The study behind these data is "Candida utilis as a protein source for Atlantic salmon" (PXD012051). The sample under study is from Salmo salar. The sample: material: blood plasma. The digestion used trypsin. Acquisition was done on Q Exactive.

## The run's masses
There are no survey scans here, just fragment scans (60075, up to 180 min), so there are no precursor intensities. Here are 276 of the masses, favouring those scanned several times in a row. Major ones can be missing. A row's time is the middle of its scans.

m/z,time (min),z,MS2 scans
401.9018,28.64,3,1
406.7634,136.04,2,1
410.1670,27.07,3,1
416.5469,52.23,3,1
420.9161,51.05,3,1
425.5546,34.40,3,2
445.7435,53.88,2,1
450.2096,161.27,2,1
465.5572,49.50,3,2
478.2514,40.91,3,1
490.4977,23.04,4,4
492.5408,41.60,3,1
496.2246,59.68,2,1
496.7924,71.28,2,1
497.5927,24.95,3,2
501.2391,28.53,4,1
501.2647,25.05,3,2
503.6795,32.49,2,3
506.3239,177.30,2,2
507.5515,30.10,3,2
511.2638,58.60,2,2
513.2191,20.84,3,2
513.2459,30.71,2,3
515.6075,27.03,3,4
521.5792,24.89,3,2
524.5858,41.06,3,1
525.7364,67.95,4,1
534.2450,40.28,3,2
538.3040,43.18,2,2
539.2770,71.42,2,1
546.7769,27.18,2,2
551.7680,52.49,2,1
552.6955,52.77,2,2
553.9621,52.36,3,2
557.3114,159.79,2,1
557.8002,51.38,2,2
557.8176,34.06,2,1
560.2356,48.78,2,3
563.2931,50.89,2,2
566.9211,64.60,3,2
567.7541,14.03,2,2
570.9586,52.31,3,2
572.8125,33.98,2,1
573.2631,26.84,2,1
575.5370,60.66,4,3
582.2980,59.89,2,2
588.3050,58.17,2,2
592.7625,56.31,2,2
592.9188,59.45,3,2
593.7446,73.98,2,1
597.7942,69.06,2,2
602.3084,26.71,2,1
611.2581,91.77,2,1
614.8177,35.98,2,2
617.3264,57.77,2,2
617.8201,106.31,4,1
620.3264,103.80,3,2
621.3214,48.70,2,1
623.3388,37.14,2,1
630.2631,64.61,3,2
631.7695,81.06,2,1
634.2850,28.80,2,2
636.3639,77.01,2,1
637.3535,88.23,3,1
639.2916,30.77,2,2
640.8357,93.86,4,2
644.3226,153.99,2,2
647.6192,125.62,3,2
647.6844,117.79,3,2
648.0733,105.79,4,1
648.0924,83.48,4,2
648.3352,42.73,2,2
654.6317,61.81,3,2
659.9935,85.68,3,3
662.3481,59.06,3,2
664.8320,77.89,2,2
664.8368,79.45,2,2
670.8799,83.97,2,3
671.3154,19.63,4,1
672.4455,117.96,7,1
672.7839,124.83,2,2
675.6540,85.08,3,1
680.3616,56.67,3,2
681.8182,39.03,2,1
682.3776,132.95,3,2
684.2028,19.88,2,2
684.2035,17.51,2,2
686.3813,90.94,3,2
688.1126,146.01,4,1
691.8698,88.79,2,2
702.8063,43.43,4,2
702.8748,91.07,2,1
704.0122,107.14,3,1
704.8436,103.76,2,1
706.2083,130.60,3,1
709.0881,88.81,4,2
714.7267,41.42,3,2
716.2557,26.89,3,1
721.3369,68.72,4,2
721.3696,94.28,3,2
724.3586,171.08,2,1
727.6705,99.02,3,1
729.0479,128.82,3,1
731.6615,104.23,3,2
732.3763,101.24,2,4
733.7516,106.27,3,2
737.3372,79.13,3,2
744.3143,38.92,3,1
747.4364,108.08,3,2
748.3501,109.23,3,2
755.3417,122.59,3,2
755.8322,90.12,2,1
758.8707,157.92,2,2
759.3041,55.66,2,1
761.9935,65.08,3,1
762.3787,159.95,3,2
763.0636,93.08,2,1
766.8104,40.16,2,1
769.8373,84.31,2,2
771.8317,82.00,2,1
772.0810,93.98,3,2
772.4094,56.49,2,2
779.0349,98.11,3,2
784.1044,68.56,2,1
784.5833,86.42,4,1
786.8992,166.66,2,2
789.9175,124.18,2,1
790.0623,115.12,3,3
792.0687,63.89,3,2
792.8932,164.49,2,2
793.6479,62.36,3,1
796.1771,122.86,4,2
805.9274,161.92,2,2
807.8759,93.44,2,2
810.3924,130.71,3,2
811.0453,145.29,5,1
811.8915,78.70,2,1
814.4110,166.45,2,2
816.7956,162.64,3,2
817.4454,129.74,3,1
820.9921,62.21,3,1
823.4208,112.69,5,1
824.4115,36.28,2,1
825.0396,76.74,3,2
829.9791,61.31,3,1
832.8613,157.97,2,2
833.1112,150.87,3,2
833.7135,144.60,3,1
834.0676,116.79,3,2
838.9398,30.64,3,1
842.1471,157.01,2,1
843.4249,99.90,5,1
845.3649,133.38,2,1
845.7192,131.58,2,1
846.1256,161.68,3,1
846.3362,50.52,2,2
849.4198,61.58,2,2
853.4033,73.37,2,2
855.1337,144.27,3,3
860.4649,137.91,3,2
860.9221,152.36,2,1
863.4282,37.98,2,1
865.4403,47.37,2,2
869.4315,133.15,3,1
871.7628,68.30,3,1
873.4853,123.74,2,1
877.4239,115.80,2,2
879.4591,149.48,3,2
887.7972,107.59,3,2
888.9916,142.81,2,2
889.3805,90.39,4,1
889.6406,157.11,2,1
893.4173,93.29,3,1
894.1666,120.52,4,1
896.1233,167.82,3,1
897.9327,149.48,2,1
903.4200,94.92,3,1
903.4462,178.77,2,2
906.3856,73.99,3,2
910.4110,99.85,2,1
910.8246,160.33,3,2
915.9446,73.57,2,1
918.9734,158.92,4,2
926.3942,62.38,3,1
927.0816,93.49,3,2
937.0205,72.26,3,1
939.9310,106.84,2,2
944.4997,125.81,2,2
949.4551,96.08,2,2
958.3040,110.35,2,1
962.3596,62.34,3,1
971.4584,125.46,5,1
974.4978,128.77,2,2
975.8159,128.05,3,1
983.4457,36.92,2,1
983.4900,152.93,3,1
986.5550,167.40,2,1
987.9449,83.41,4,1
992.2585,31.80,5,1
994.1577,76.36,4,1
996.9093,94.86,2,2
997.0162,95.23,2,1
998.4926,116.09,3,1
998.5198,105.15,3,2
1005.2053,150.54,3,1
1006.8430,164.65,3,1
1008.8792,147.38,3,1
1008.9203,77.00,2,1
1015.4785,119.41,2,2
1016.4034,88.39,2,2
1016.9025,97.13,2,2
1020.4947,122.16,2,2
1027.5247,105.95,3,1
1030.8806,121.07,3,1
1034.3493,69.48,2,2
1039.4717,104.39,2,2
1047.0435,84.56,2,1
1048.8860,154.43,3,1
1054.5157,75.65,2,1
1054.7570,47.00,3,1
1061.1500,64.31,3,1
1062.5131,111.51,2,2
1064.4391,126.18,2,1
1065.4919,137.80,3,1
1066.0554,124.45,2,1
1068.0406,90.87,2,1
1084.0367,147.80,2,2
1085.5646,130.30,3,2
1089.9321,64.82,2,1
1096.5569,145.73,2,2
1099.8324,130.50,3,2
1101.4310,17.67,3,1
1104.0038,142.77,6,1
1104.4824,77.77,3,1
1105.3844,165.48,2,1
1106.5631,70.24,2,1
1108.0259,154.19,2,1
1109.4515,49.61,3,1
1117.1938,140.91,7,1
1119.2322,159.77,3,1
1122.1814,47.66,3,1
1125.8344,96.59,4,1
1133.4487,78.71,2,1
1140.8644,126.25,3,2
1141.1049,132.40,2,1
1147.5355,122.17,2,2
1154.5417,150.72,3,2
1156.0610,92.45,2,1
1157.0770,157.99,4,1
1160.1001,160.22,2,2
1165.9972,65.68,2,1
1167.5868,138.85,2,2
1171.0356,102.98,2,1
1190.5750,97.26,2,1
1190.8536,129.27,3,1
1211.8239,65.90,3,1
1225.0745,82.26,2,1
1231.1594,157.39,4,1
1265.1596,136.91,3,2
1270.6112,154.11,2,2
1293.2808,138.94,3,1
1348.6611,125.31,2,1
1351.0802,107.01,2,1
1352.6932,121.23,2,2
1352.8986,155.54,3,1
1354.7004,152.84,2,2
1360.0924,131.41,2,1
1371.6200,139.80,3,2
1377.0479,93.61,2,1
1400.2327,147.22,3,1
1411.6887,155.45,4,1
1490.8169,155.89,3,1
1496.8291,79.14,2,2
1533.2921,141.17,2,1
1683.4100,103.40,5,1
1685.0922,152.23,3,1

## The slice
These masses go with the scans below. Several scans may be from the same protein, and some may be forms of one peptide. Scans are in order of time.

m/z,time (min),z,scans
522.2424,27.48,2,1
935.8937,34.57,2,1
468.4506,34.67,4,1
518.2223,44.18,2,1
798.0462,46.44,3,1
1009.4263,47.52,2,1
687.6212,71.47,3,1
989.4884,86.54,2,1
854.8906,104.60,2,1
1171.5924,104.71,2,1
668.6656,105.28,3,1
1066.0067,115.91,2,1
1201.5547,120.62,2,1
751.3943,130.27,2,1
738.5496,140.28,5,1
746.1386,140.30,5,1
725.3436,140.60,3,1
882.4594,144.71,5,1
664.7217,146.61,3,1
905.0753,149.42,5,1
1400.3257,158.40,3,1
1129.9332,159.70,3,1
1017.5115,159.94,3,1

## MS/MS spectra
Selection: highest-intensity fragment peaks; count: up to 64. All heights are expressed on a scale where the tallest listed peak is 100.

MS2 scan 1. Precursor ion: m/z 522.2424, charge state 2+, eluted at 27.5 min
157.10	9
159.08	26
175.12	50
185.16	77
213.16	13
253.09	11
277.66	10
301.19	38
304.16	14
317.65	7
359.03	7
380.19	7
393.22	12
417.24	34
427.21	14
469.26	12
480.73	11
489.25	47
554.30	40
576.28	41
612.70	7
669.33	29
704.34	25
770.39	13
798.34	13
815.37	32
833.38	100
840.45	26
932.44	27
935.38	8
Peptide call: GDTTDHIER
Certainty: 99%
Runners-up: none found
Protein: Hemopexin (hpxa, A0A1S3PQV6)
Annotated peaks: y(1)+ = 175.12, y(4)++ = 277.66, y(2)+ = 304.16, int(HIE) = 380.19, y(3)+ = 417.24, y(7)-H2O++ = 427.21, y(4)+ = 554.30, y(5)+ = 669.33, y(6)+ = 770.39

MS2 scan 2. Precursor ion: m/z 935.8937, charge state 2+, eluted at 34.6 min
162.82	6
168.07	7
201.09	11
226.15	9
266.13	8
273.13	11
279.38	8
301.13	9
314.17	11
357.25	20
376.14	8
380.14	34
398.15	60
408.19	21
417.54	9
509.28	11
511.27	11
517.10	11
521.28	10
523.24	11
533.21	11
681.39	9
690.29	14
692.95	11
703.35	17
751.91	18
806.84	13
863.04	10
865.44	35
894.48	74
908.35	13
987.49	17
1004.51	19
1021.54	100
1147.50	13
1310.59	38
Peptide call: MEHYYC[Carbamidomethyl]FHGHQFSK
Certainty: 90%
Runners-up: none found
Protein: Hemopexin (hpxa, A0A1S3PQV6)
Annotated peaks: b(3)-H2O+ = 380.14, b(3)+ = 398.15, y(4)+ = 509.28, y(8)+ = 987.49, y(10)+ = 1310.59

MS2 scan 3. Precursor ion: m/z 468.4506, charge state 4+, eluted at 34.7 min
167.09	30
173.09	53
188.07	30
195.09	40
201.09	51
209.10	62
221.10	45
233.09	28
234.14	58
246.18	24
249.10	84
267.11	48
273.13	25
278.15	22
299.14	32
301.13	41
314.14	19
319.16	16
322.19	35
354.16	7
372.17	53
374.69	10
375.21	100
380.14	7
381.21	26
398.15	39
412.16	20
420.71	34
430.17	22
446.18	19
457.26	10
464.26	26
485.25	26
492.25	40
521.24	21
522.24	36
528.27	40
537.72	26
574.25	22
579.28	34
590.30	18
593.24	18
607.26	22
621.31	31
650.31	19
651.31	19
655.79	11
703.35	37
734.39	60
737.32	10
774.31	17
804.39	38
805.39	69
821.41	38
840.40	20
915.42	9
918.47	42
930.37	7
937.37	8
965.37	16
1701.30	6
Peptide call: MEHYYC[Carbamidomethyl]FHGHQFSK
Certainty: 99%
Runners-up: none found
Protein: Hemopexin (hpxa, A0A1S3PQV6)
Annotated peaks: a(2)+ = 233.09, y(2)+ = 234.14, b(3)-H2O+ = 380.14, y(3)+ = 381.21, b(3)+ = 398.15, y(7)++ = 420.71, y(4)-NH3+ = 492.25, y(9)++ = 574.25, y(10)++ = 655.79, y(6)+ = 703.35, y(11)++ = 737.32, y(7)+ = 840.40

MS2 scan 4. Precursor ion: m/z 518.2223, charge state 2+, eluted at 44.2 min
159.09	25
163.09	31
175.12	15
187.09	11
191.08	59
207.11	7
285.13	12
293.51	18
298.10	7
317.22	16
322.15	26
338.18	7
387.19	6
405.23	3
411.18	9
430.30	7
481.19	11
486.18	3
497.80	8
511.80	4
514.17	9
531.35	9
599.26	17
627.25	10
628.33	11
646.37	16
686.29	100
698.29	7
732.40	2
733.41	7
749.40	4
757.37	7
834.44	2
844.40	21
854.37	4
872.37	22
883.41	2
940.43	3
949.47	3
Peptide call: YWSTC[Carbamidomethyl]YR
Certainty: 98%
Runners-up: none found
Protein: C-type lectin domain-containing protein (LOC106565579, A0A1S3LBJ3)
Annotated peaks: immonium W = 159.09, y(1)+ = 175.12, a(2)+ = 322.15, y(2)+ = 338.18, y(3)-NH3+ = 481.19, y(4)+ = 599.26, y(5)+ = 686.29, y(6)+ = 872.37

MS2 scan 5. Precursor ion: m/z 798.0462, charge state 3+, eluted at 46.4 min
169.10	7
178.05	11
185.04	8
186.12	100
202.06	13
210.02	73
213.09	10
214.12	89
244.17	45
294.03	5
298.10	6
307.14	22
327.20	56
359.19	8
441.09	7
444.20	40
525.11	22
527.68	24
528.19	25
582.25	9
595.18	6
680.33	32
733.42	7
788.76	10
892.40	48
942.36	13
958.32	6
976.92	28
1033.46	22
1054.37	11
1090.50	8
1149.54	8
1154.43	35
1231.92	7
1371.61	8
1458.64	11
Peptide call: NVIIWGNHSSTQYPDVHHC[Carbamidomethyl]K
Certainty: 90%
Runners-up: none found
Protein: Malate dehydrogenase (MDHC, B5X2Q1)
Annotated peaks: a(2)+ = 186.12, int(PD) = 213.09, b(2)+ = 214.12, int(HC[Carbamidomethyl]) = 298.10, y(2)+ = 307.14, b(3)+ = 327.20, y(3)+ = 444.20, y(5)+ = 680.33, y(7)+ = 892.40, y(16)++ = 976.92, y(17)++ = 1033.46, y(11)+ = 1371.61, y(12)+ = 1458.64

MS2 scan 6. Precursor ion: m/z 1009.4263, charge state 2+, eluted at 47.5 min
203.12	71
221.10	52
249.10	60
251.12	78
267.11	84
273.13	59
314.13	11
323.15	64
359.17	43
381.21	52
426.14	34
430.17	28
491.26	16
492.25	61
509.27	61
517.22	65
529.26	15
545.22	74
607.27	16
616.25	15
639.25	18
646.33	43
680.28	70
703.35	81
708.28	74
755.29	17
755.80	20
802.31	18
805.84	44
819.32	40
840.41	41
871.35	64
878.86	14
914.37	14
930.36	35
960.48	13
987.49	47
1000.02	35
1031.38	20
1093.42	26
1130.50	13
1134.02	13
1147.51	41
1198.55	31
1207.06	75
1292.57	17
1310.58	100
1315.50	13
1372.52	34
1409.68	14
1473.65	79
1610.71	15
Compared with scan 3, the neutral mass is about 147.06 Da heavier. Shared peaks include scan 3's y(3)+, y(6)+ and y(7)+. Shifted by that mass: that scan's b(3)+ to 545.22 (b(4)+ here).
Peptide call: FMEHYYC[Carbamidomethyl]FHGHQFSK
Certainty: 99%
Runners-up: none found
Protein: Hemopexin (hpxa, A0A1S3PQV6)
Annotated peaks: int(EH-H2O) = 249.10, a(2)+ = 251.12, int(EH) = 267.11, int(GHQ) = 323.15, y(3)+ = 381.21, y(4)-H2O+ = 491.26, y(4)-NH3+ = 492.25, y(4)+ = 509.27, a(4)+ = 517.22, b(4)+ = 545.22, y(5)+ = 646.33, a(5)+ = 680.28, y(6)+ = 703.35, b(5)+ = 708.28, b(11)++ = 755.29, b(11)++ 13C = 755.80, y(12)++ = 805.84, b(12)++ = 819.32, y(7)+ = 840.41, b(6)+ = 871.35, y(8)+ = 987.49, b(7)+ = 1031.38, y(9)-NH3+ = 1130.50, y(9)+ = 1147.51, y(10)-H2O+ = 1292.57, y(10)+ = 1310.58, b(9)+ = 1315.50, b(10)+ = 1372.52, y(11)+ = 1473.65, y(12)+ = 1610.71

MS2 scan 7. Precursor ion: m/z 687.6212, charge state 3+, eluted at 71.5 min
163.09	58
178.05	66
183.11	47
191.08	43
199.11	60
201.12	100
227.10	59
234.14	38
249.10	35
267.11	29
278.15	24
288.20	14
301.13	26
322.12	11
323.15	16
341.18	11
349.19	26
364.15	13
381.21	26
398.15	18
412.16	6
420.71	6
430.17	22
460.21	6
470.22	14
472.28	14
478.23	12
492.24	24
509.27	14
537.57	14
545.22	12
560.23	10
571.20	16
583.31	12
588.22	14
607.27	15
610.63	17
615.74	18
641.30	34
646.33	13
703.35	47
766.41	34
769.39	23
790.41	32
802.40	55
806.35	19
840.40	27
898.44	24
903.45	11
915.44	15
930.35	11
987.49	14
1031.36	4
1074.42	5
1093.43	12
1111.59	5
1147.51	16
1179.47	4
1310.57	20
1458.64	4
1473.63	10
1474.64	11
Relative to scan 6, the neutral mass is about 43.00 Da heavier. Shared peaks include scan 6's y(4)+, y(5)+, y(6)+, y(7)+, y(8)+, y(9)+, y(10)+ and y(11)+. Shifted by that mass: scan 6's b(4)+ to 588.22.
Peptide call: [Carbamyl]-FMEHYYC[Carbamidomethyl]FHGHQFSK
Certainty: 90%
Runners-up: none found
Protein: Hemopexin (hpxa, A0A1S3PQV6)
Annotated peaks: a(1)+ = 163.09, b(1)+ = 191.08, y(2)+ = 234.14, b(2)+ = 322.12, int(GHQ) = 323.15, y(3)+ = 381.21, int(MEH) = 398.15, int(EHY-H2O) = 412.16, y(7)++ = 420.71, int(EHY) = 430.17, y(4)-NH3+ = 492.24, y(4)+ = 509.27, y(12)+++ = 537.57, a(4)+ = 560.23, b(4)+ = 588.22, y(5)+ = 646.33, y(6)+ = 703.35, y(7)+ = 840.40, y(8)+ = 987.49, y(9)+ = 1147.51, y(10)+ = 1310.57, y(11)+ = 1473.63, y(11)+ 13C = 1474.64

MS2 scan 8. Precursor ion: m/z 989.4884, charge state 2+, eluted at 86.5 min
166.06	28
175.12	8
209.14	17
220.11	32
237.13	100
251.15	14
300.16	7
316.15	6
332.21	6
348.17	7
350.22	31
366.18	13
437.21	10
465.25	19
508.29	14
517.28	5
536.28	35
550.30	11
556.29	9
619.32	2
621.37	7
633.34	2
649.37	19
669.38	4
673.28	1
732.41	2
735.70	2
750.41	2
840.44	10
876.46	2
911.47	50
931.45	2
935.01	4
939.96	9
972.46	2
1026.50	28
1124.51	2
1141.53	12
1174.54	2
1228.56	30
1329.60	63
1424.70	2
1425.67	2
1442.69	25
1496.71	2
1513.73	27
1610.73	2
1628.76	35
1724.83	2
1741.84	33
Peptide call: VHLDAITSDDAGNIYAFR
Certainty: 99%
Runners-up: none found
Protein: Hemopexin (hpxa, A0A1S3PQV6)
Annotated peaks: y(1)+ = 175.12, a(2)+ = 209.14, b(2)+ = 237.13, int(HL) = 251.15, int(LDA) = 300.16, b(3)-H2O+ = 332.21, b(3)+ = 350.22, int(HLD) = 366.18, int(HLDA) = 437.21, b(4)+ = 465.25, a(5)+ = 508.29, b(5)+ = 536.28, y(4)+ = 556.29, a(6)+ = 621.37, b(6)+ = 649.37, y(5)+ = 669.38, b(7)-H2O+ = 732.41, b(7)+ = 750.41, y(7)+ = 840.44, y(8)+ = 911.47, y(17)++ = 939.96, y(9)+ = 1026.50, y(10)-NH3+ = 1124.51, y(10)+ = 1141.53, y(11)+ = 1228.56, y(12)+ = 1329.60, y(13)-NH3+ = 1425.67, y(13)+ = 1442.69, y(14)-NH3+ = 1496.71, y(14)+ = 1513.73, y(15)-H2O+ = 1610.73, y(15)+ = 1628.76, y(16)-NH3+ = 1724.83, y(16)+ = 1741.84

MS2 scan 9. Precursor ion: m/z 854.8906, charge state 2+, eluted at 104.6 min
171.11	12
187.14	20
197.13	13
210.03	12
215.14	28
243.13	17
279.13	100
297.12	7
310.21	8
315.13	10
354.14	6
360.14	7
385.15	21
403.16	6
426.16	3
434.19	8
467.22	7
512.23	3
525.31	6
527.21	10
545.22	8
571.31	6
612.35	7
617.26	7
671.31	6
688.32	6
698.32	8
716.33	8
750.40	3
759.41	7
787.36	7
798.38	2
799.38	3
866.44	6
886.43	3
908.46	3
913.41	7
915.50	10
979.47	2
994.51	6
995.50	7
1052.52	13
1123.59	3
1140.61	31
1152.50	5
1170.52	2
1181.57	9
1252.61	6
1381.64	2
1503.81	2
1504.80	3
Peptide call: GLEMDAVAVTEEGQPY
Certainty: 90%
Runners-up: none found
Protein: Hemopexin (hpxa, A0A1S3PQV6)
Annotated peaks: b(2)+ = 171.11, y(2)+ = 279.13, int(EGQ-H2O) = 297.12, int(EGQ) = 315.13, int(TEE) = 360.14, b(6)+ = 617.26, b(7)-H2O+ = 698.32, b(7)+ = 716.33, b(8)+ = 787.36, b(9)+ = 886.43

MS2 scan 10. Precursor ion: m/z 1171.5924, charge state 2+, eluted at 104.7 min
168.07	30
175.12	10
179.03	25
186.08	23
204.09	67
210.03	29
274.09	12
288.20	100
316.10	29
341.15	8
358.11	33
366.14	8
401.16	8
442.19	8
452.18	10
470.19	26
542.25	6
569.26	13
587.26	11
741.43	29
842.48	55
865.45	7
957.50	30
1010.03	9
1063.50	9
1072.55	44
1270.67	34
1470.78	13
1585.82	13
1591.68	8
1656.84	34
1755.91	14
Peptide call: VEGDSVVADSLVVDDTPAAVDIR
Certainty: 99%
Runners-up: none found
Protein: Uncharacterized protein isoform X1 (LOC106589948, A0A1S3Q909)
Annotated peaks: y(1)+ = 175.12, y(2)+ = 288.20, b(4)+ = 401.16, b(5)-H2O+ = 470.19, b(6)-H2O+ = 569.26, b(6)+ = 587.26, y(7)+ = 741.43, y(8)+ = 842.48, y(9)+ = 957.50, y(10)+ = 1072.55, b(13)+ = 1270.67, y(14)+ = 1470.78, y(15)+ = 1585.82, y(16)+ = 1656.84, y(17)+ = 1755.91

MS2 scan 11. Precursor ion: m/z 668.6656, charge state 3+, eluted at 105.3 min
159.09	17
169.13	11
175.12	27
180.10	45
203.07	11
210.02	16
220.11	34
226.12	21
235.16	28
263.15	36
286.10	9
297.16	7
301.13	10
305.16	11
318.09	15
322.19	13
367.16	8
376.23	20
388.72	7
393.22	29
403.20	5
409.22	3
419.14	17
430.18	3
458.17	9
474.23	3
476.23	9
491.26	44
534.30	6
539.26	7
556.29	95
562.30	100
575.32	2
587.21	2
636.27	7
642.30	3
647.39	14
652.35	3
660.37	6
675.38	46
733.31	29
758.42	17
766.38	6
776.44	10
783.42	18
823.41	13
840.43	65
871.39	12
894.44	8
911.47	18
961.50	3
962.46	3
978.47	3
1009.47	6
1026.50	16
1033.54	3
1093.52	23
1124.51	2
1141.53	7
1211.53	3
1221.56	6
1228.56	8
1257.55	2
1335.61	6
Relative to scan 8, the neutral mass is about 26.01 Da heavier. The peaks in common include that scan's y(1)+, y(4)+, y(7)+, y(8)+, y(9)+, y(10)+ and y(11)+. Shifted by that mass: scan 8's b(2)+ to 263.15, b(3)+ to 376.23, b(4)+ to 491.26, b(5)+ to 562.30, b(6)+ to 675.38.
Peptide call: [Delta:H(2)C(2)]-VHLDAITSDDAGNIYAFR
Certainty: 90%
Runners-up: none found
Protein: Hemopexin (hpxa, A0A1S3PQV6)
Annotated peaks: y(1)+ = 175.12, int(SD) = 203.07, a(2)+ = 235.16, b(2)+ = 263.15, y(2)-NH3+ = 305.16, int(SDD) = 318.09, y(2)+ = 322.19, b(3)+ = 376.23, b(7)++ = 388.72, y(3)+ = 393.22, int(TSDD) = 419.14, b(4)+ = 491.26, a(5)+ = 534.30, y(4)-NH3+ = 539.26, y(4)+ = 556.29, b(5)+ = 562.30, a(6)+ = 647.39, y(5)-NH3+ = 652.35, b(6)+ = 675.38, b(7)-H2O+ = 758.42, y(6)-NH3+ = 766.38, b(7)+ = 776.44, y(6)+ = 783.42, y(7)-NH3+ = 823.41, y(7)+ = 840.43, y(8)-NH3+ = 894.44, y(8)+ = 911.47, y(9)-NH3+ = 1009.47, y(9)+ = 1026.50, b(10)+ = 1093.52, y(10)-NH3+ = 1124.51, y(10)+ = 1141.53, y(11)-NH3+ = 1211.53, b(12)+ = 1221.56, y(11)+ = 1228.56, b(13)+ = 1335.61

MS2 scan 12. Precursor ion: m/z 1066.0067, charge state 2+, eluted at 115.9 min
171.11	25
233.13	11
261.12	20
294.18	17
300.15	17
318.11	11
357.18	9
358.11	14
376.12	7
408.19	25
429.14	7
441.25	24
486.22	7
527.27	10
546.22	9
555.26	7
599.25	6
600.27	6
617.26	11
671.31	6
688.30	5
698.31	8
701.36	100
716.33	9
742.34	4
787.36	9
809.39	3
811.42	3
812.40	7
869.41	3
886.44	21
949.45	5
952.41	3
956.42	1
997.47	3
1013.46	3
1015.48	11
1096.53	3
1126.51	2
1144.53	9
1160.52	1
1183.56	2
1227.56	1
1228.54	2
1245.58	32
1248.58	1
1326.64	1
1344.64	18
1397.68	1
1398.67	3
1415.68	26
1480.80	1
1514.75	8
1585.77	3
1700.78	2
Relative to scan 9, the neutral mass is about 422.23 Da heavier. Shared peaks include scan 9's b(2)+, b(6)+, b(7)+ and b(8)+. Moved by the same mass: scan 9's y(2)+ to 701.36 (y(5)+ here).
Peptide call: GLEMDAVAVTEEGQPYFFK
Certainty: 99%
Runners-up: none found
Protein: Hemopexin (hpxa, A0A1S3PQV6)
Annotated peaks: b(2)+ = 171.11, int(PY-CO) = 233.13, int(PY) = 261.12, y(2)+ = 294.18, b(3)+ = 300.15, int(MDA) = 318.11, int(DAVA) = 357.18, int(EMD-H2O) = 358.11, int(EMD) = 376.12, int(PYF) = 408.19, y(3)+ = 441.25, b(5)+ = 546.22, int(PYFF) = 555.26, b(6)-H2O+ = 599.25, b(6)+ = 617.26, b(7)-H2O+ = 698.31, y(5)+ = 701.36, b(7)+ = 716.33, b(8)+ = 787.36, y(6)-NH3+ = 812.40, y(7)-NH3+ = 869.41, y(8)-H2O+ = 997.47, y(8)+ = 1015.48, y(9)-H2O+ = 1126.51, y(9)+ = 1144.53, b(12)-H2O+ = 1227.56, y(10)-NH3+ = 1228.54, b(12)+ = 1245.58, y(11)-H2O+ = 1326.64, y(11)+ = 1344.64, y(12)-H2O+ = 1397.68, y(12)+ = 1415.68, y(13)+ = 1514.75

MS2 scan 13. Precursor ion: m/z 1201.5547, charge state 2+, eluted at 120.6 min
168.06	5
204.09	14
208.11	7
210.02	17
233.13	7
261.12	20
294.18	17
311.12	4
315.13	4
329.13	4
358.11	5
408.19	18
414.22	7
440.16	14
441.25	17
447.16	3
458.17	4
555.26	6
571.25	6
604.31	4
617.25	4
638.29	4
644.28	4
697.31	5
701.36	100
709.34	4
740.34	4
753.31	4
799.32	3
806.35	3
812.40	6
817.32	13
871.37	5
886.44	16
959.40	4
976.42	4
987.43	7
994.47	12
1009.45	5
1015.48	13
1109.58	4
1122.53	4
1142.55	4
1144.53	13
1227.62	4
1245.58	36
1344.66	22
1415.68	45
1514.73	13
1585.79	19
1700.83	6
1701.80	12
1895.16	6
Compared with scan 12, the neutral mass is about 271.10 Da heavier. The peaks in common include scan 12's y(2)+, y(3)+, y(5)+, y(8)+, y(9)+, y(11)+, y(12)+ and y(13)+. Moved by the same mass: that scan's b(3)+ to 571.25 (b(5)+ here), b(5)+ to 817.32 (b(7)+ here), b(7)+ to 987.43 (b(9)+ here).
Peptide call: C[Pyro-carbamidomethyl]KGLEMDAVAVTEEGQPYFFK
Certainty: 70%
Runners-up: none found
Protein: Hemopexin (hpxa, A0A1S3PQV6), if the peptide is right
Annotated peaks: int(PY-CO) = 233.13, int(PY) = 261.12, y(2)+ = 294.18, b(3)-H2O+ = 311.12, int(EGQ) = 315.13, b(3)+ = 329.13, int(PYF) = 408.19, y(3)+ = 441.25, int(PYFF) = 555.26, b(5)+ = 571.25, y(4)+ = 604.31, y(5)+ = 701.36, b(7)-H2O+ = 799.32, y(6)-NH3+ = 812.40, b(7)+ = 817.32, y(7)+ = 886.44, b(9)+ = 987.43, y(8)+ = 1015.48, y(9)+ = 1144.53, y(10)+ = 1245.58, y(11)+ = 1344.66, y(12)+ = 1415.68, y(13)+ = 1514.73, y(14)+ = 1585.79, y(15)+ = 1700.83

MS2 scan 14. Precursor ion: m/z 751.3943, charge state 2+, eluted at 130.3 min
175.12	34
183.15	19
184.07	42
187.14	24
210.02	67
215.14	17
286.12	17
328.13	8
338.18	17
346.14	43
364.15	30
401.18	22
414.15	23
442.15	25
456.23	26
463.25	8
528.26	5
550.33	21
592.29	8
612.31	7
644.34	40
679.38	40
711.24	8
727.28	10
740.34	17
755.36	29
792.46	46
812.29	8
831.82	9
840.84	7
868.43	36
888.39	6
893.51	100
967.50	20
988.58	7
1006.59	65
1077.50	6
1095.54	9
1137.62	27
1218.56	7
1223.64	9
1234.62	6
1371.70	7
Peptide call: unidentified

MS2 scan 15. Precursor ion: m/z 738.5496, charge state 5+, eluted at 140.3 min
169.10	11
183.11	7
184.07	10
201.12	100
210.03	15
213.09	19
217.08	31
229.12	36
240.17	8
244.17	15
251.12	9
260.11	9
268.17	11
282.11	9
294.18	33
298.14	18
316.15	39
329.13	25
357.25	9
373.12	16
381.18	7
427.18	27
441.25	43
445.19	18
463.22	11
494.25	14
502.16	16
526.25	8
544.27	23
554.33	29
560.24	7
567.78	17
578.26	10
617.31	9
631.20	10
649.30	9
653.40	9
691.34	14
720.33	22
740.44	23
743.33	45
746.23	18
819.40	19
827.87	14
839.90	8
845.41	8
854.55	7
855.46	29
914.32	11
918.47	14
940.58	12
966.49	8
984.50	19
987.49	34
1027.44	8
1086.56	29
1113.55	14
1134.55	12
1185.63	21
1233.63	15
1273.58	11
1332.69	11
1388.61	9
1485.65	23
Peptide call: DISEVFPGIPDHLDAAVVC[Carbamidomethyl]PAPDC[Carbamidomethyl]EEDSVIFFK
Certainty: 99%
Runners-up: none found
Protein: Hemopexin (hpxa, A0A1S3PQV6)
Annotated peaks: int(PA) = 169.10, a(2)+ = 201.12, int(PD) = 213.09, int(SE) = 217.08, b(2)+ = 229.12, int(VC[Carbamidomethyl]) = 260.11, int(PGI) = 268.17, y(2)+ = 294.18, b(3)-H2O+ = 298.14, b(3)+ = 316.15, int(C[Carbamidomethyl]PA) = 329.13, int(PDC[Carbamidomethyl]) = 373.12, int(PAPD) = 381.18, b(4)-H2O+ = 427.18, y(3)+ = 441.25, b(4)+ = 445.19, int(SEVF) = 463.22, int(PDC[Carbamidomethyl]E) = 502.16, b(5)-H2O+ = 526.25, b(5)+ = 544.27, y(4)+ = 554.33, int(PDHLD) = 578.26, int(PDC[Carbamidomethyl]EE) = 631.20, int(PDHLDA) = 649.30, y(5)+ = 653.40, b(6)+ = 691.34, y(6)+ = 740.44, y(12)++ = 743.33, int(PDC[Carbamidomethyl]EED) = 746.23, b(8)+ = 845.41, y(7)+ = 855.46, y(8)-H2O+ = 966.49, y(8)+ = 984.50, y(9)+ = 1113.55, y(10)+ = 1273.58, y(11)+ = 1388.61, y(12)+ = 1485.65

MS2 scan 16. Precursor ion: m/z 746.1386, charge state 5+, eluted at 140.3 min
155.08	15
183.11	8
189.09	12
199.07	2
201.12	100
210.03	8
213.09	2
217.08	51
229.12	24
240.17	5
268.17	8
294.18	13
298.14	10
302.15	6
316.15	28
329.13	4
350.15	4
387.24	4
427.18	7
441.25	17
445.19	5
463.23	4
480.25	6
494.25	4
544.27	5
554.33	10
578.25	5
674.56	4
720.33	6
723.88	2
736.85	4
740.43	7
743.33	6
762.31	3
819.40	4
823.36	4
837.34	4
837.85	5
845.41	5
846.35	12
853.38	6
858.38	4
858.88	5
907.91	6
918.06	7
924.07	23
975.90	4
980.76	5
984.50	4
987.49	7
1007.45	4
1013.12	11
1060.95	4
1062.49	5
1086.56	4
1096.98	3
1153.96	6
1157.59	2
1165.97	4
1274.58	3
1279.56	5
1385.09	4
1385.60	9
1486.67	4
Relative to scan 15, this peptide measures about 37.94 Da heavier. The peaks in common include that scan's b(3)+, b(4)+, b(8)+, y(2)+, y(3)+, y(4)+, y(6)+ and y(8)+. Moved by the same mass, divided by the ion's charge: that scan's y(12)++ to 762.31.
Peptide call: DISEVFPGIPDHLDAAVVC[Carbamidomethyl]PAPDC[Carbamidomethyl]EEDSVIFFK + a calcium ion in place of two protons (+37.947 Da) (site open)
Certainty: 90%
Runners-up: none found
Protein: Hemopexin (hpxa, A0A1S3PQV6)
Annotated peaks: int(PG) = 155.08, int(SE-CO) = 189.09, int(SE-H2O) = 199.07, a(2)+ = 201.12, int(PD) = 213.09, int(SE) = 217.08, b(2)+ = 229.12, int(PGI) = 268.17, y(2)+ = 294.18, b(3)-H2O+ = 298.14, int(FPG) = 302.15, b(3)+ = 316.15, int(C[Carbamidomethyl]PA) = 329.13, int(PDH) = 350.15, b(4)-H2O+ = 427.18, y(3)+ = 441.25, b(4)+ = 445.19, int(PGIPD) = 480.25, y(4)+ = 554.33, int(PDHLD) = 578.25, y(6)+ = 740.43, y(12)++ = 762.31, y(14)-H2O++ = 837.34, y(14)-H2O++ 13C = 837.85, b(8)+ = 845.41, y(14)++ = 846.35, y(16)++ = 975.90, y(8)+ = 984.50, y(18)++ = 1060.95, y(24)++ = 1385.09, y(24)++ 13C = 1385.60

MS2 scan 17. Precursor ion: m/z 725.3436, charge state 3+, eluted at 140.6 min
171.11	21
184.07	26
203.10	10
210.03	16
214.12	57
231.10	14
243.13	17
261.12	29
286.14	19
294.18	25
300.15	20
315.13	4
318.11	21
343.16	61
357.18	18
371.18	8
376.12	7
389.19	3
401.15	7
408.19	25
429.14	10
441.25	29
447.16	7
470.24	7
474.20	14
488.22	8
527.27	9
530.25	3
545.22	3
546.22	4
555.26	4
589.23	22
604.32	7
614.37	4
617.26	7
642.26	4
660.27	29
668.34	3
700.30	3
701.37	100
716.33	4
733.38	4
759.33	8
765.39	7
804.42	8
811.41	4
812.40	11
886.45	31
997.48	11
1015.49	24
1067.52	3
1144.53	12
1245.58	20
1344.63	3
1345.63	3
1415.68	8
Compared with scan 12, this peptide measures about 43.01 Da heavier. Recurring here: scan 12's y(2)+, y(3)+, y(5)+, y(8)+, y(9)+ and y(12)+. Shifted by that mass: scan 12's b(2)+ to 214.12, b(3)+ to 343.16, b(5)+ to 589.23, b(6)+ to 660.27, b(7)+ to 759.33.
Peptide call: [Carbamyl]-GLEMDAVAVTEEGQPYFFK
Certainty: 90%
Runners-up: none found
Protein: Hemopexin (hpxa, A0A1S3PQV6)
Annotated peaks: int(AV) = 171.11, int(TE-CO) = 203.10, b(2)+ = 214.12, int(TE) = 231.10, int(LE) = 243.13, int(PY) = 261.12, int(DAV) = 286.14, y(2)+ = 294.18, int(EGQ) = 315.13, int(MDA) = 318.11, b(3)+ = 343.16, int(DAVA) = 357.18, int(EMD) = 376.12, int(PYF) = 408.19, y(3)+ = 441.25, int(EMDA) = 447.16, b(4)+ = 474.20, int(PYFF) = 555.26, b(5)+ = 589.23, y(4)+ = 604.32, b(6)-H2O+ = 642.26, b(6)+ = 660.27, y(5)+ = 701.37, b(7)+ = 759.33, y(6)-NH3+ = 812.40, y(7)+ = 886.45, y(8)-H2O+ = 997.48, y(8)+ = 1015.49, y(9)+ = 1144.53, y(10)+ = 1245.58, y(12)+ = 1415.68

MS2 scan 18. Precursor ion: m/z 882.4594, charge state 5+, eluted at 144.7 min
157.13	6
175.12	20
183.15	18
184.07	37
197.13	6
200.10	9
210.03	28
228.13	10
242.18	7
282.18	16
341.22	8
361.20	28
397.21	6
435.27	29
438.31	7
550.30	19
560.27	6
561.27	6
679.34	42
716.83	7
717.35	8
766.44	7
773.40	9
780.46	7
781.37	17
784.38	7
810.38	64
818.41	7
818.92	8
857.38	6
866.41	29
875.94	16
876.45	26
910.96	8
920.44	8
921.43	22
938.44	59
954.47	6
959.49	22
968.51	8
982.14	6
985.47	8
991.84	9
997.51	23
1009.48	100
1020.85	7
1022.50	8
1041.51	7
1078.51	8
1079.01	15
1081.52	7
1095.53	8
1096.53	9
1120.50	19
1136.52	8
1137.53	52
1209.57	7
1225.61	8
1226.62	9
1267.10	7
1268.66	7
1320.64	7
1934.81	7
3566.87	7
Peptide call: LAPLADNMQAQLKPLAENM[Oxidation]QAQLKPLVDNVQAQMEDLFR
Certainty: 65%
Runners-up: LAPLADNM[Oxidation]QAQLKPLAENMQAQLKPLVDNVQAQMEDLFR, 25%
Protein: Type-4 ice-structuring protein (AFP4, B5X6Y1)
Annotated peaks (top candidate): a(2)+ = 157.13, y(1)+ = 175.12, int(QA) = 200.10, int(VQ) = 228.13, int(LK) = 242.18, b(3)+ = 282.18, int(PLAD) = 397.21, y(3)+ = 435.27, int(KPLV) = 438.31, y(4)+ = 550.30, y(9)-H2O++ = 560.27, y(5)+ = 679.34, y(6)+ = 810.38, y(7)+ = 938.44, b(9)+ = 954.47, y(8)+ = 1009.48, y(9)-NH3+ = 1120.50, y(9)+ = 1137.53

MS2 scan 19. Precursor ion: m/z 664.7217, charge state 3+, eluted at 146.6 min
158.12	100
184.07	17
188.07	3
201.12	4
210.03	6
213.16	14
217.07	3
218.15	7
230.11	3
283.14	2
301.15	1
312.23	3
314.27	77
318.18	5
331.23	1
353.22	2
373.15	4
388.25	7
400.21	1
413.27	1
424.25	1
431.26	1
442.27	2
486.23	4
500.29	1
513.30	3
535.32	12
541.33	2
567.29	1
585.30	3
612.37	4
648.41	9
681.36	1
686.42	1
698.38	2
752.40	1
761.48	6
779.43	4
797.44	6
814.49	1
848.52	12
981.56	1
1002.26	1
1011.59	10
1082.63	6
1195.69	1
Peptide call: VLVTGAAGQIAYSLLFGIAK
Certainty: 99%
Runners-up: none found
Protein: Malate dehydrogenase (MDHC, B5X2Q1)
Annotated peaks: y(2)-NH3+ = 201.12, b(2)+ = 213.16, y(2)+ = 218.15, int(TGA) = 230.11, int(TGAA) = 301.15, b(3)+ = 312.23, int(LFG) = 318.18, y(3)+ = 331.23, y(4)+ = 388.25, b(4)+ = 413.27, int(LLFG) = 431.26, y(5)+ = 535.32, b(6)+ = 541.33, b(7)+ = 612.37, y(6)+ = 648.41, y(7)+ = 761.48, b(9)-H2O+ = 779.43, b(9)+ = 797.44, y(8)+ = 848.52, b(11)+ = 981.56, y(9)+ = 1011.59, y(10)+ = 1082.63, y(11)+ = 1195.69

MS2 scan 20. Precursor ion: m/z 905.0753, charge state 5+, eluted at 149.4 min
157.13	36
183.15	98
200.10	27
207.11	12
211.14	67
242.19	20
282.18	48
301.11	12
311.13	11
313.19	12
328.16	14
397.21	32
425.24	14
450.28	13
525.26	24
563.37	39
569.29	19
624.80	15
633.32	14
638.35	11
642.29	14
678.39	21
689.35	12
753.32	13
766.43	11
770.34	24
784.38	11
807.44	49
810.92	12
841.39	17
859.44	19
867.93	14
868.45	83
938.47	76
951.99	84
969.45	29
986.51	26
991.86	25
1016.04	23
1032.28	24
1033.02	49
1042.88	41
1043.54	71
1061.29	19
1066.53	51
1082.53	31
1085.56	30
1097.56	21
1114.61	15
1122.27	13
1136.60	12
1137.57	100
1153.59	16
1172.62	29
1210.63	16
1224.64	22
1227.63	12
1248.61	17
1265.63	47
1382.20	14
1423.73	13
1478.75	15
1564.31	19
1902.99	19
Peptide call: LAPLADNMQAQLKPLAENMQAQLKPLVDNVQAQMEDLFRK isolated at M+1
Certainty: 35%
Runners-up: LAPLADNMQAQLKPLAEN[Deamidated]MQAQLKPLVDNVQAQMEDLFRK, 25%; LAPLADNMQAQLKPLAENMQAQ[Deamidated]LKPLVDNVQAQMEDLFRK, 10%; LAPLADNMQAQLKPLAENMQ[Deamidated]AQLKPLVDNVQAQMEDLFRK, 5%
Protein: Type-4 ice-structuring protein (AFP4, B5X6Y1), if the peptide is right
Annotated peaks (top candidate): a(2)+ = 157.13, int(PL-CO) = 183.15, int(QA) = 200.10, int(PL) = 211.14, int(LK) = 242.19, b(3)+ = 282.18, int(ADN) = 301.11, int(AQL) = 313.19, int(QAQ) = 328.16, int(PLAD) = 397.21, int(PLVD) = 425.24, y(3)+ = 450.28, y(8)-NH3++ = 525.26, y(4)+ = 563.37, y(9)++ = 569.29, y(10)-NH3++ = 624.80, y(10)++ = 633.32, int(PLVDNV) = 638.35, int(PLADNM) = 642.29, y(5)+ = 678.39, y(6)+ = 807.44, y(7)+ = 938.47, y(16)++ = 951.99, y(17)++ = 1016.04, y(27)+++ = 1042.88, y(8)+ = 1066.53, y(28)+++ = 1085.56, y(19)++ = 1136.60, y(9)+ = 1137.57, y(21)-NH3++ = 1227.63, y(10)-NH3+ = 1248.61, y(10)+ = 1265.63, y(12)+ = 1478.75, y(16)+ = 1902.99

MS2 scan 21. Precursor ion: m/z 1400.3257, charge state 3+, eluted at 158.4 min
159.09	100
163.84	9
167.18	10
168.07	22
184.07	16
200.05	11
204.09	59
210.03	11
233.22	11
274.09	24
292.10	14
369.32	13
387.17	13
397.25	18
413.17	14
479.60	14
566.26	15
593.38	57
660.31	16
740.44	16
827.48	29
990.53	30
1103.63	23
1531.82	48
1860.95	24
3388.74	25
Peptide call: DIWSGTPEGEFVSMGVYSSSNSYSVAEDLIYSFPVHIK isolated at M+1
Certainty: 55%
Runners-up: DIWSGTPEGEFVSMGVYSSSN[Deamidated]SYSVAEDLIYSFPVHIK, 5%
Protein: Malate dehydrogenase (MDHC, B5X2Q1), if the peptide is right
Annotated peaks (top candidate): immonium W = 159.09, y(3)+ = 397.25, int(PEGE) = 413.17, y(5)+ = 593.38, b(6)+ = 660.31, y(6)+ = 740.44, y(7)+ = 827.48, y(8)+ = 990.53, y(9)+ = 1103.63, y(13)+ = 1531.82

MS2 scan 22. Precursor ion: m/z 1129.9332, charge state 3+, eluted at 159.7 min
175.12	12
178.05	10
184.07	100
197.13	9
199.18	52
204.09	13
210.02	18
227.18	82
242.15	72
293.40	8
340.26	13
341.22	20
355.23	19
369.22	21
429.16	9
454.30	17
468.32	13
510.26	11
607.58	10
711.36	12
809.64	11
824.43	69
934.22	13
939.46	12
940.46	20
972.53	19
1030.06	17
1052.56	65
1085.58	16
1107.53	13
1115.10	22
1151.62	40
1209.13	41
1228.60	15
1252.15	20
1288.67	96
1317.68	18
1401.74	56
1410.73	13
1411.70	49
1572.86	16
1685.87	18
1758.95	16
Peptide call: LILQVADMSGMGLTSLAN[Deamidated]AVIHVIDINNNPPR
Certainty: 60%
Runners-up: LILQVADMSGMGLTSLANAVIHVIDINNNPPR isolated at M+1, 10%
Protein: Cadherin-15 (LOC106587258, A0A1S3PTJ3), if the peptide is right
Annotated peaks (top candidate): y(1)+ = 175.12, a(2)+ = 199.18, b(2)+ = 227.18, int(LQ) = 242.15, b(3)+ = 340.26, int(LQV) = 341.22, int(ILQ) = 355.23, y(3)+ = 369.22, int(ILQV) = 454.30, b(4)+ = 468.32, y(6)+ = 711.36, y(7)+ = 824.43, y(8)+ = 939.46, y(19)++ = 1030.06, y(9)+ = 1052.56, y(21)++ = 1115.10, y(10)+ = 1151.62, y(23)++ = 1209.13, y(11)+ = 1288.67, y(12)+ = 1401.74

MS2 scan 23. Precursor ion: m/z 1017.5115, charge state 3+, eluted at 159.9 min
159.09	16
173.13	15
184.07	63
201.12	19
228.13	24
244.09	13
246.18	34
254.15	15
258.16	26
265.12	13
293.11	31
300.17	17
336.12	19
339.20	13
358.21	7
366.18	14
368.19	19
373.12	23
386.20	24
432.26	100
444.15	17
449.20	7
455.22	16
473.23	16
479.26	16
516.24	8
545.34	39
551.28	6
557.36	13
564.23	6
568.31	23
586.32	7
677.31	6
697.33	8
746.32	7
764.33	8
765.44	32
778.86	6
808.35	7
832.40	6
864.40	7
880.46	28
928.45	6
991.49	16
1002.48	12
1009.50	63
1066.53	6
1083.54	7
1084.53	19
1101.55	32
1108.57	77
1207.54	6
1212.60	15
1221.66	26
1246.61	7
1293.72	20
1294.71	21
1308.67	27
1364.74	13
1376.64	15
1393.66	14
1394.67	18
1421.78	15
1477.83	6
Peptide call: GGSLASITNSNVYEYALSLVEDGYIWVK isolated at M+2
Certainty: 99%
Runners-up: none found
Protein: C-type lectin domain-containing protein (LOC106565579, A0A1S3LBJ3)
Annotated peaks: immonium W = 159.09, int(SL-CO) = 173.13, b(3)-H2O+ = 184.07, int(SL) = 201.12, y(2)+ = 246.18, int(YE-CO) = 265.12, int(YE) = 293.11, int(IW) = 300.17, int(DGY) = 336.12, a(5)+ = 358.21, b(5)-H2O+ = 368.19, b(5)+ = 386.20, y(3)+ = 432.26, int(DGYI) = 449.20, b(6)-H2O+ = 455.22, b(6)+ = 473.23, y(4)+ = 545.34, b(7)-H2O+ = 568.31, b(7)+ = 586.32, y(6)+ = 765.44, y(7)+ = 880.46, y(8)-H2O+ = 991.49, b(11)+ = 1002.48, y(8)+ = 1009.50, b(12)-H2O+ = 1083.54, b(12)-NH3+ = 1084.53, b(12)+ = 1101.55, y(9)+ = 1108.57, y(10)+ = 1221.66, b(13)-H2O+ = 1246.61, y(11)+ = 1308.67, b(14)-NH3+ = 1376.64, b(14)+ = 1393.66, b(14)+ 13C = 1394.67, y(12)+ = 1421.78

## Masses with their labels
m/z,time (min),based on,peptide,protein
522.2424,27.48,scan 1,GDTTDHIER,hpxa
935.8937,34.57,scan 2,MEHYYC[Carbamidomethyl]FHGHQFSK,hpxa
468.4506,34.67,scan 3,MEHYYC[Carbamidomethyl]FHGHQFSK,hpxa
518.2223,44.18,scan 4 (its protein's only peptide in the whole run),YWSTC[Carbamidomethyl]YR,C-type lectin domain-containing protein (A0A1S3LBJ3) (rests on one peptide)
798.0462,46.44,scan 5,NVIIWGNHSSTQYPDVHHC[Carbamidomethyl]K,MDHC
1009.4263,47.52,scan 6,FMEHYYC[Carbamidomethyl]FHGHQFSK,hpxa
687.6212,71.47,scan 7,[Carbamyl]-FMEHYYC[Carbamidomethyl]FHGHQFSK,hpxa
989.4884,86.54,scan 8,VHLDAITSDDAGNIYAFR,hpxa
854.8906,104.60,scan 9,GLEMDAVAVTEEGQPY,hpxa
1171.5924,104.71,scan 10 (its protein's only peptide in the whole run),VEGDSVVADSLVVDDTPAAVDIR,Uncharacterized protein isoform X1 (A0A1S3Q909) (rests on one peptide)
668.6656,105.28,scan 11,[Delta:H(2)C(2)]-VHLDAITSDDAGNIYAFR,hpxa
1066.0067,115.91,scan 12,GLEMDAVAVTEEGQPYFFK,hpxa
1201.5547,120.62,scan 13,C[Pyro-carbamidomethyl]KGLEMDAVAVTEEGQPYFFK (uncertain),"hpxa, if the peptide is right"
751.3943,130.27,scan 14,unknown,-
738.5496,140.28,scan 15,DISEVFPGIPDHLDAAVVC[Carbamidomethyl]PAPDC[Carbamidomethyl]EEDSVIFFK,hpxa
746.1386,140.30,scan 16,"DISEVFPGIPDHLDAAVVC[Carbamidomethyl]PAPDC[Carbamidomethyl]EEDSVIFFK and a calcium ion in place of two protons (+37.947 Da), position not fixed by the fragments",hpxa
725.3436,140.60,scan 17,[Carbamyl]-GLEMDAVAVTEEGQPYFFK,hpxa
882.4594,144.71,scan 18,LAPLADNMQAQLKPLAENM[Oxidation]QAQLKPLVDNVQAQMEDLFR (site uncertain),AFP4
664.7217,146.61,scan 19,VLVTGAAGQIAYSLLFGIAK,MDHC
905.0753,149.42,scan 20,LAPLADNMQAQLKPLAENMQAQLKPLVDNVQAQMEDLFRK isolated at M+1 (only a guess),"AFP4, if the peptide is right"
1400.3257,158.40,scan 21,DIWSGTPEGEFVSMGVYSSSNSYSVAEDLIYSFPVHIK isolated at M+1 (uncertain),"MDHC, if the peptide is right"
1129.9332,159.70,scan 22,LILQVADMSGMGLTSLAN[Deamidated]AVIHVIDINNNPPR (uncertain),"Cadherin-15 (A0A1S3PTJ3), if the peptide is right"
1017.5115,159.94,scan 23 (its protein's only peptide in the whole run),GGSLASITNSNVYEYALSLVEDGYIWVK isolated at M+2,C-type lectin domain-containing protein (A0A1S3LBJ3) (rests on one peptide)

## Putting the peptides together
- Scans 1, 2, 3, 6, 7, 8, 9, 11, 12, 15, 16 and 17: 7 peptides of Hemopexin (hpxa, A0A1S3PQV6). These scans cover residues 54-72, 144-176, 207-221, 248-256 and 262-279 of its 448 residues. Scan 13 may belong here too.
- Scans 4 and 23: 2 peptides of C-type lectin domain-containing protein (LOC106565579, A0A1S3LBJ3). These scans cover residues 62-68 and 87-114 of its 174 residues.
- Scans 5 and 19: 2 peptides of Malate dehydrogenase (MDHC, B5X2Q1). These scans cover residues 8-27 and 181-200 of its 334 residues. Scan 21 may belong here too.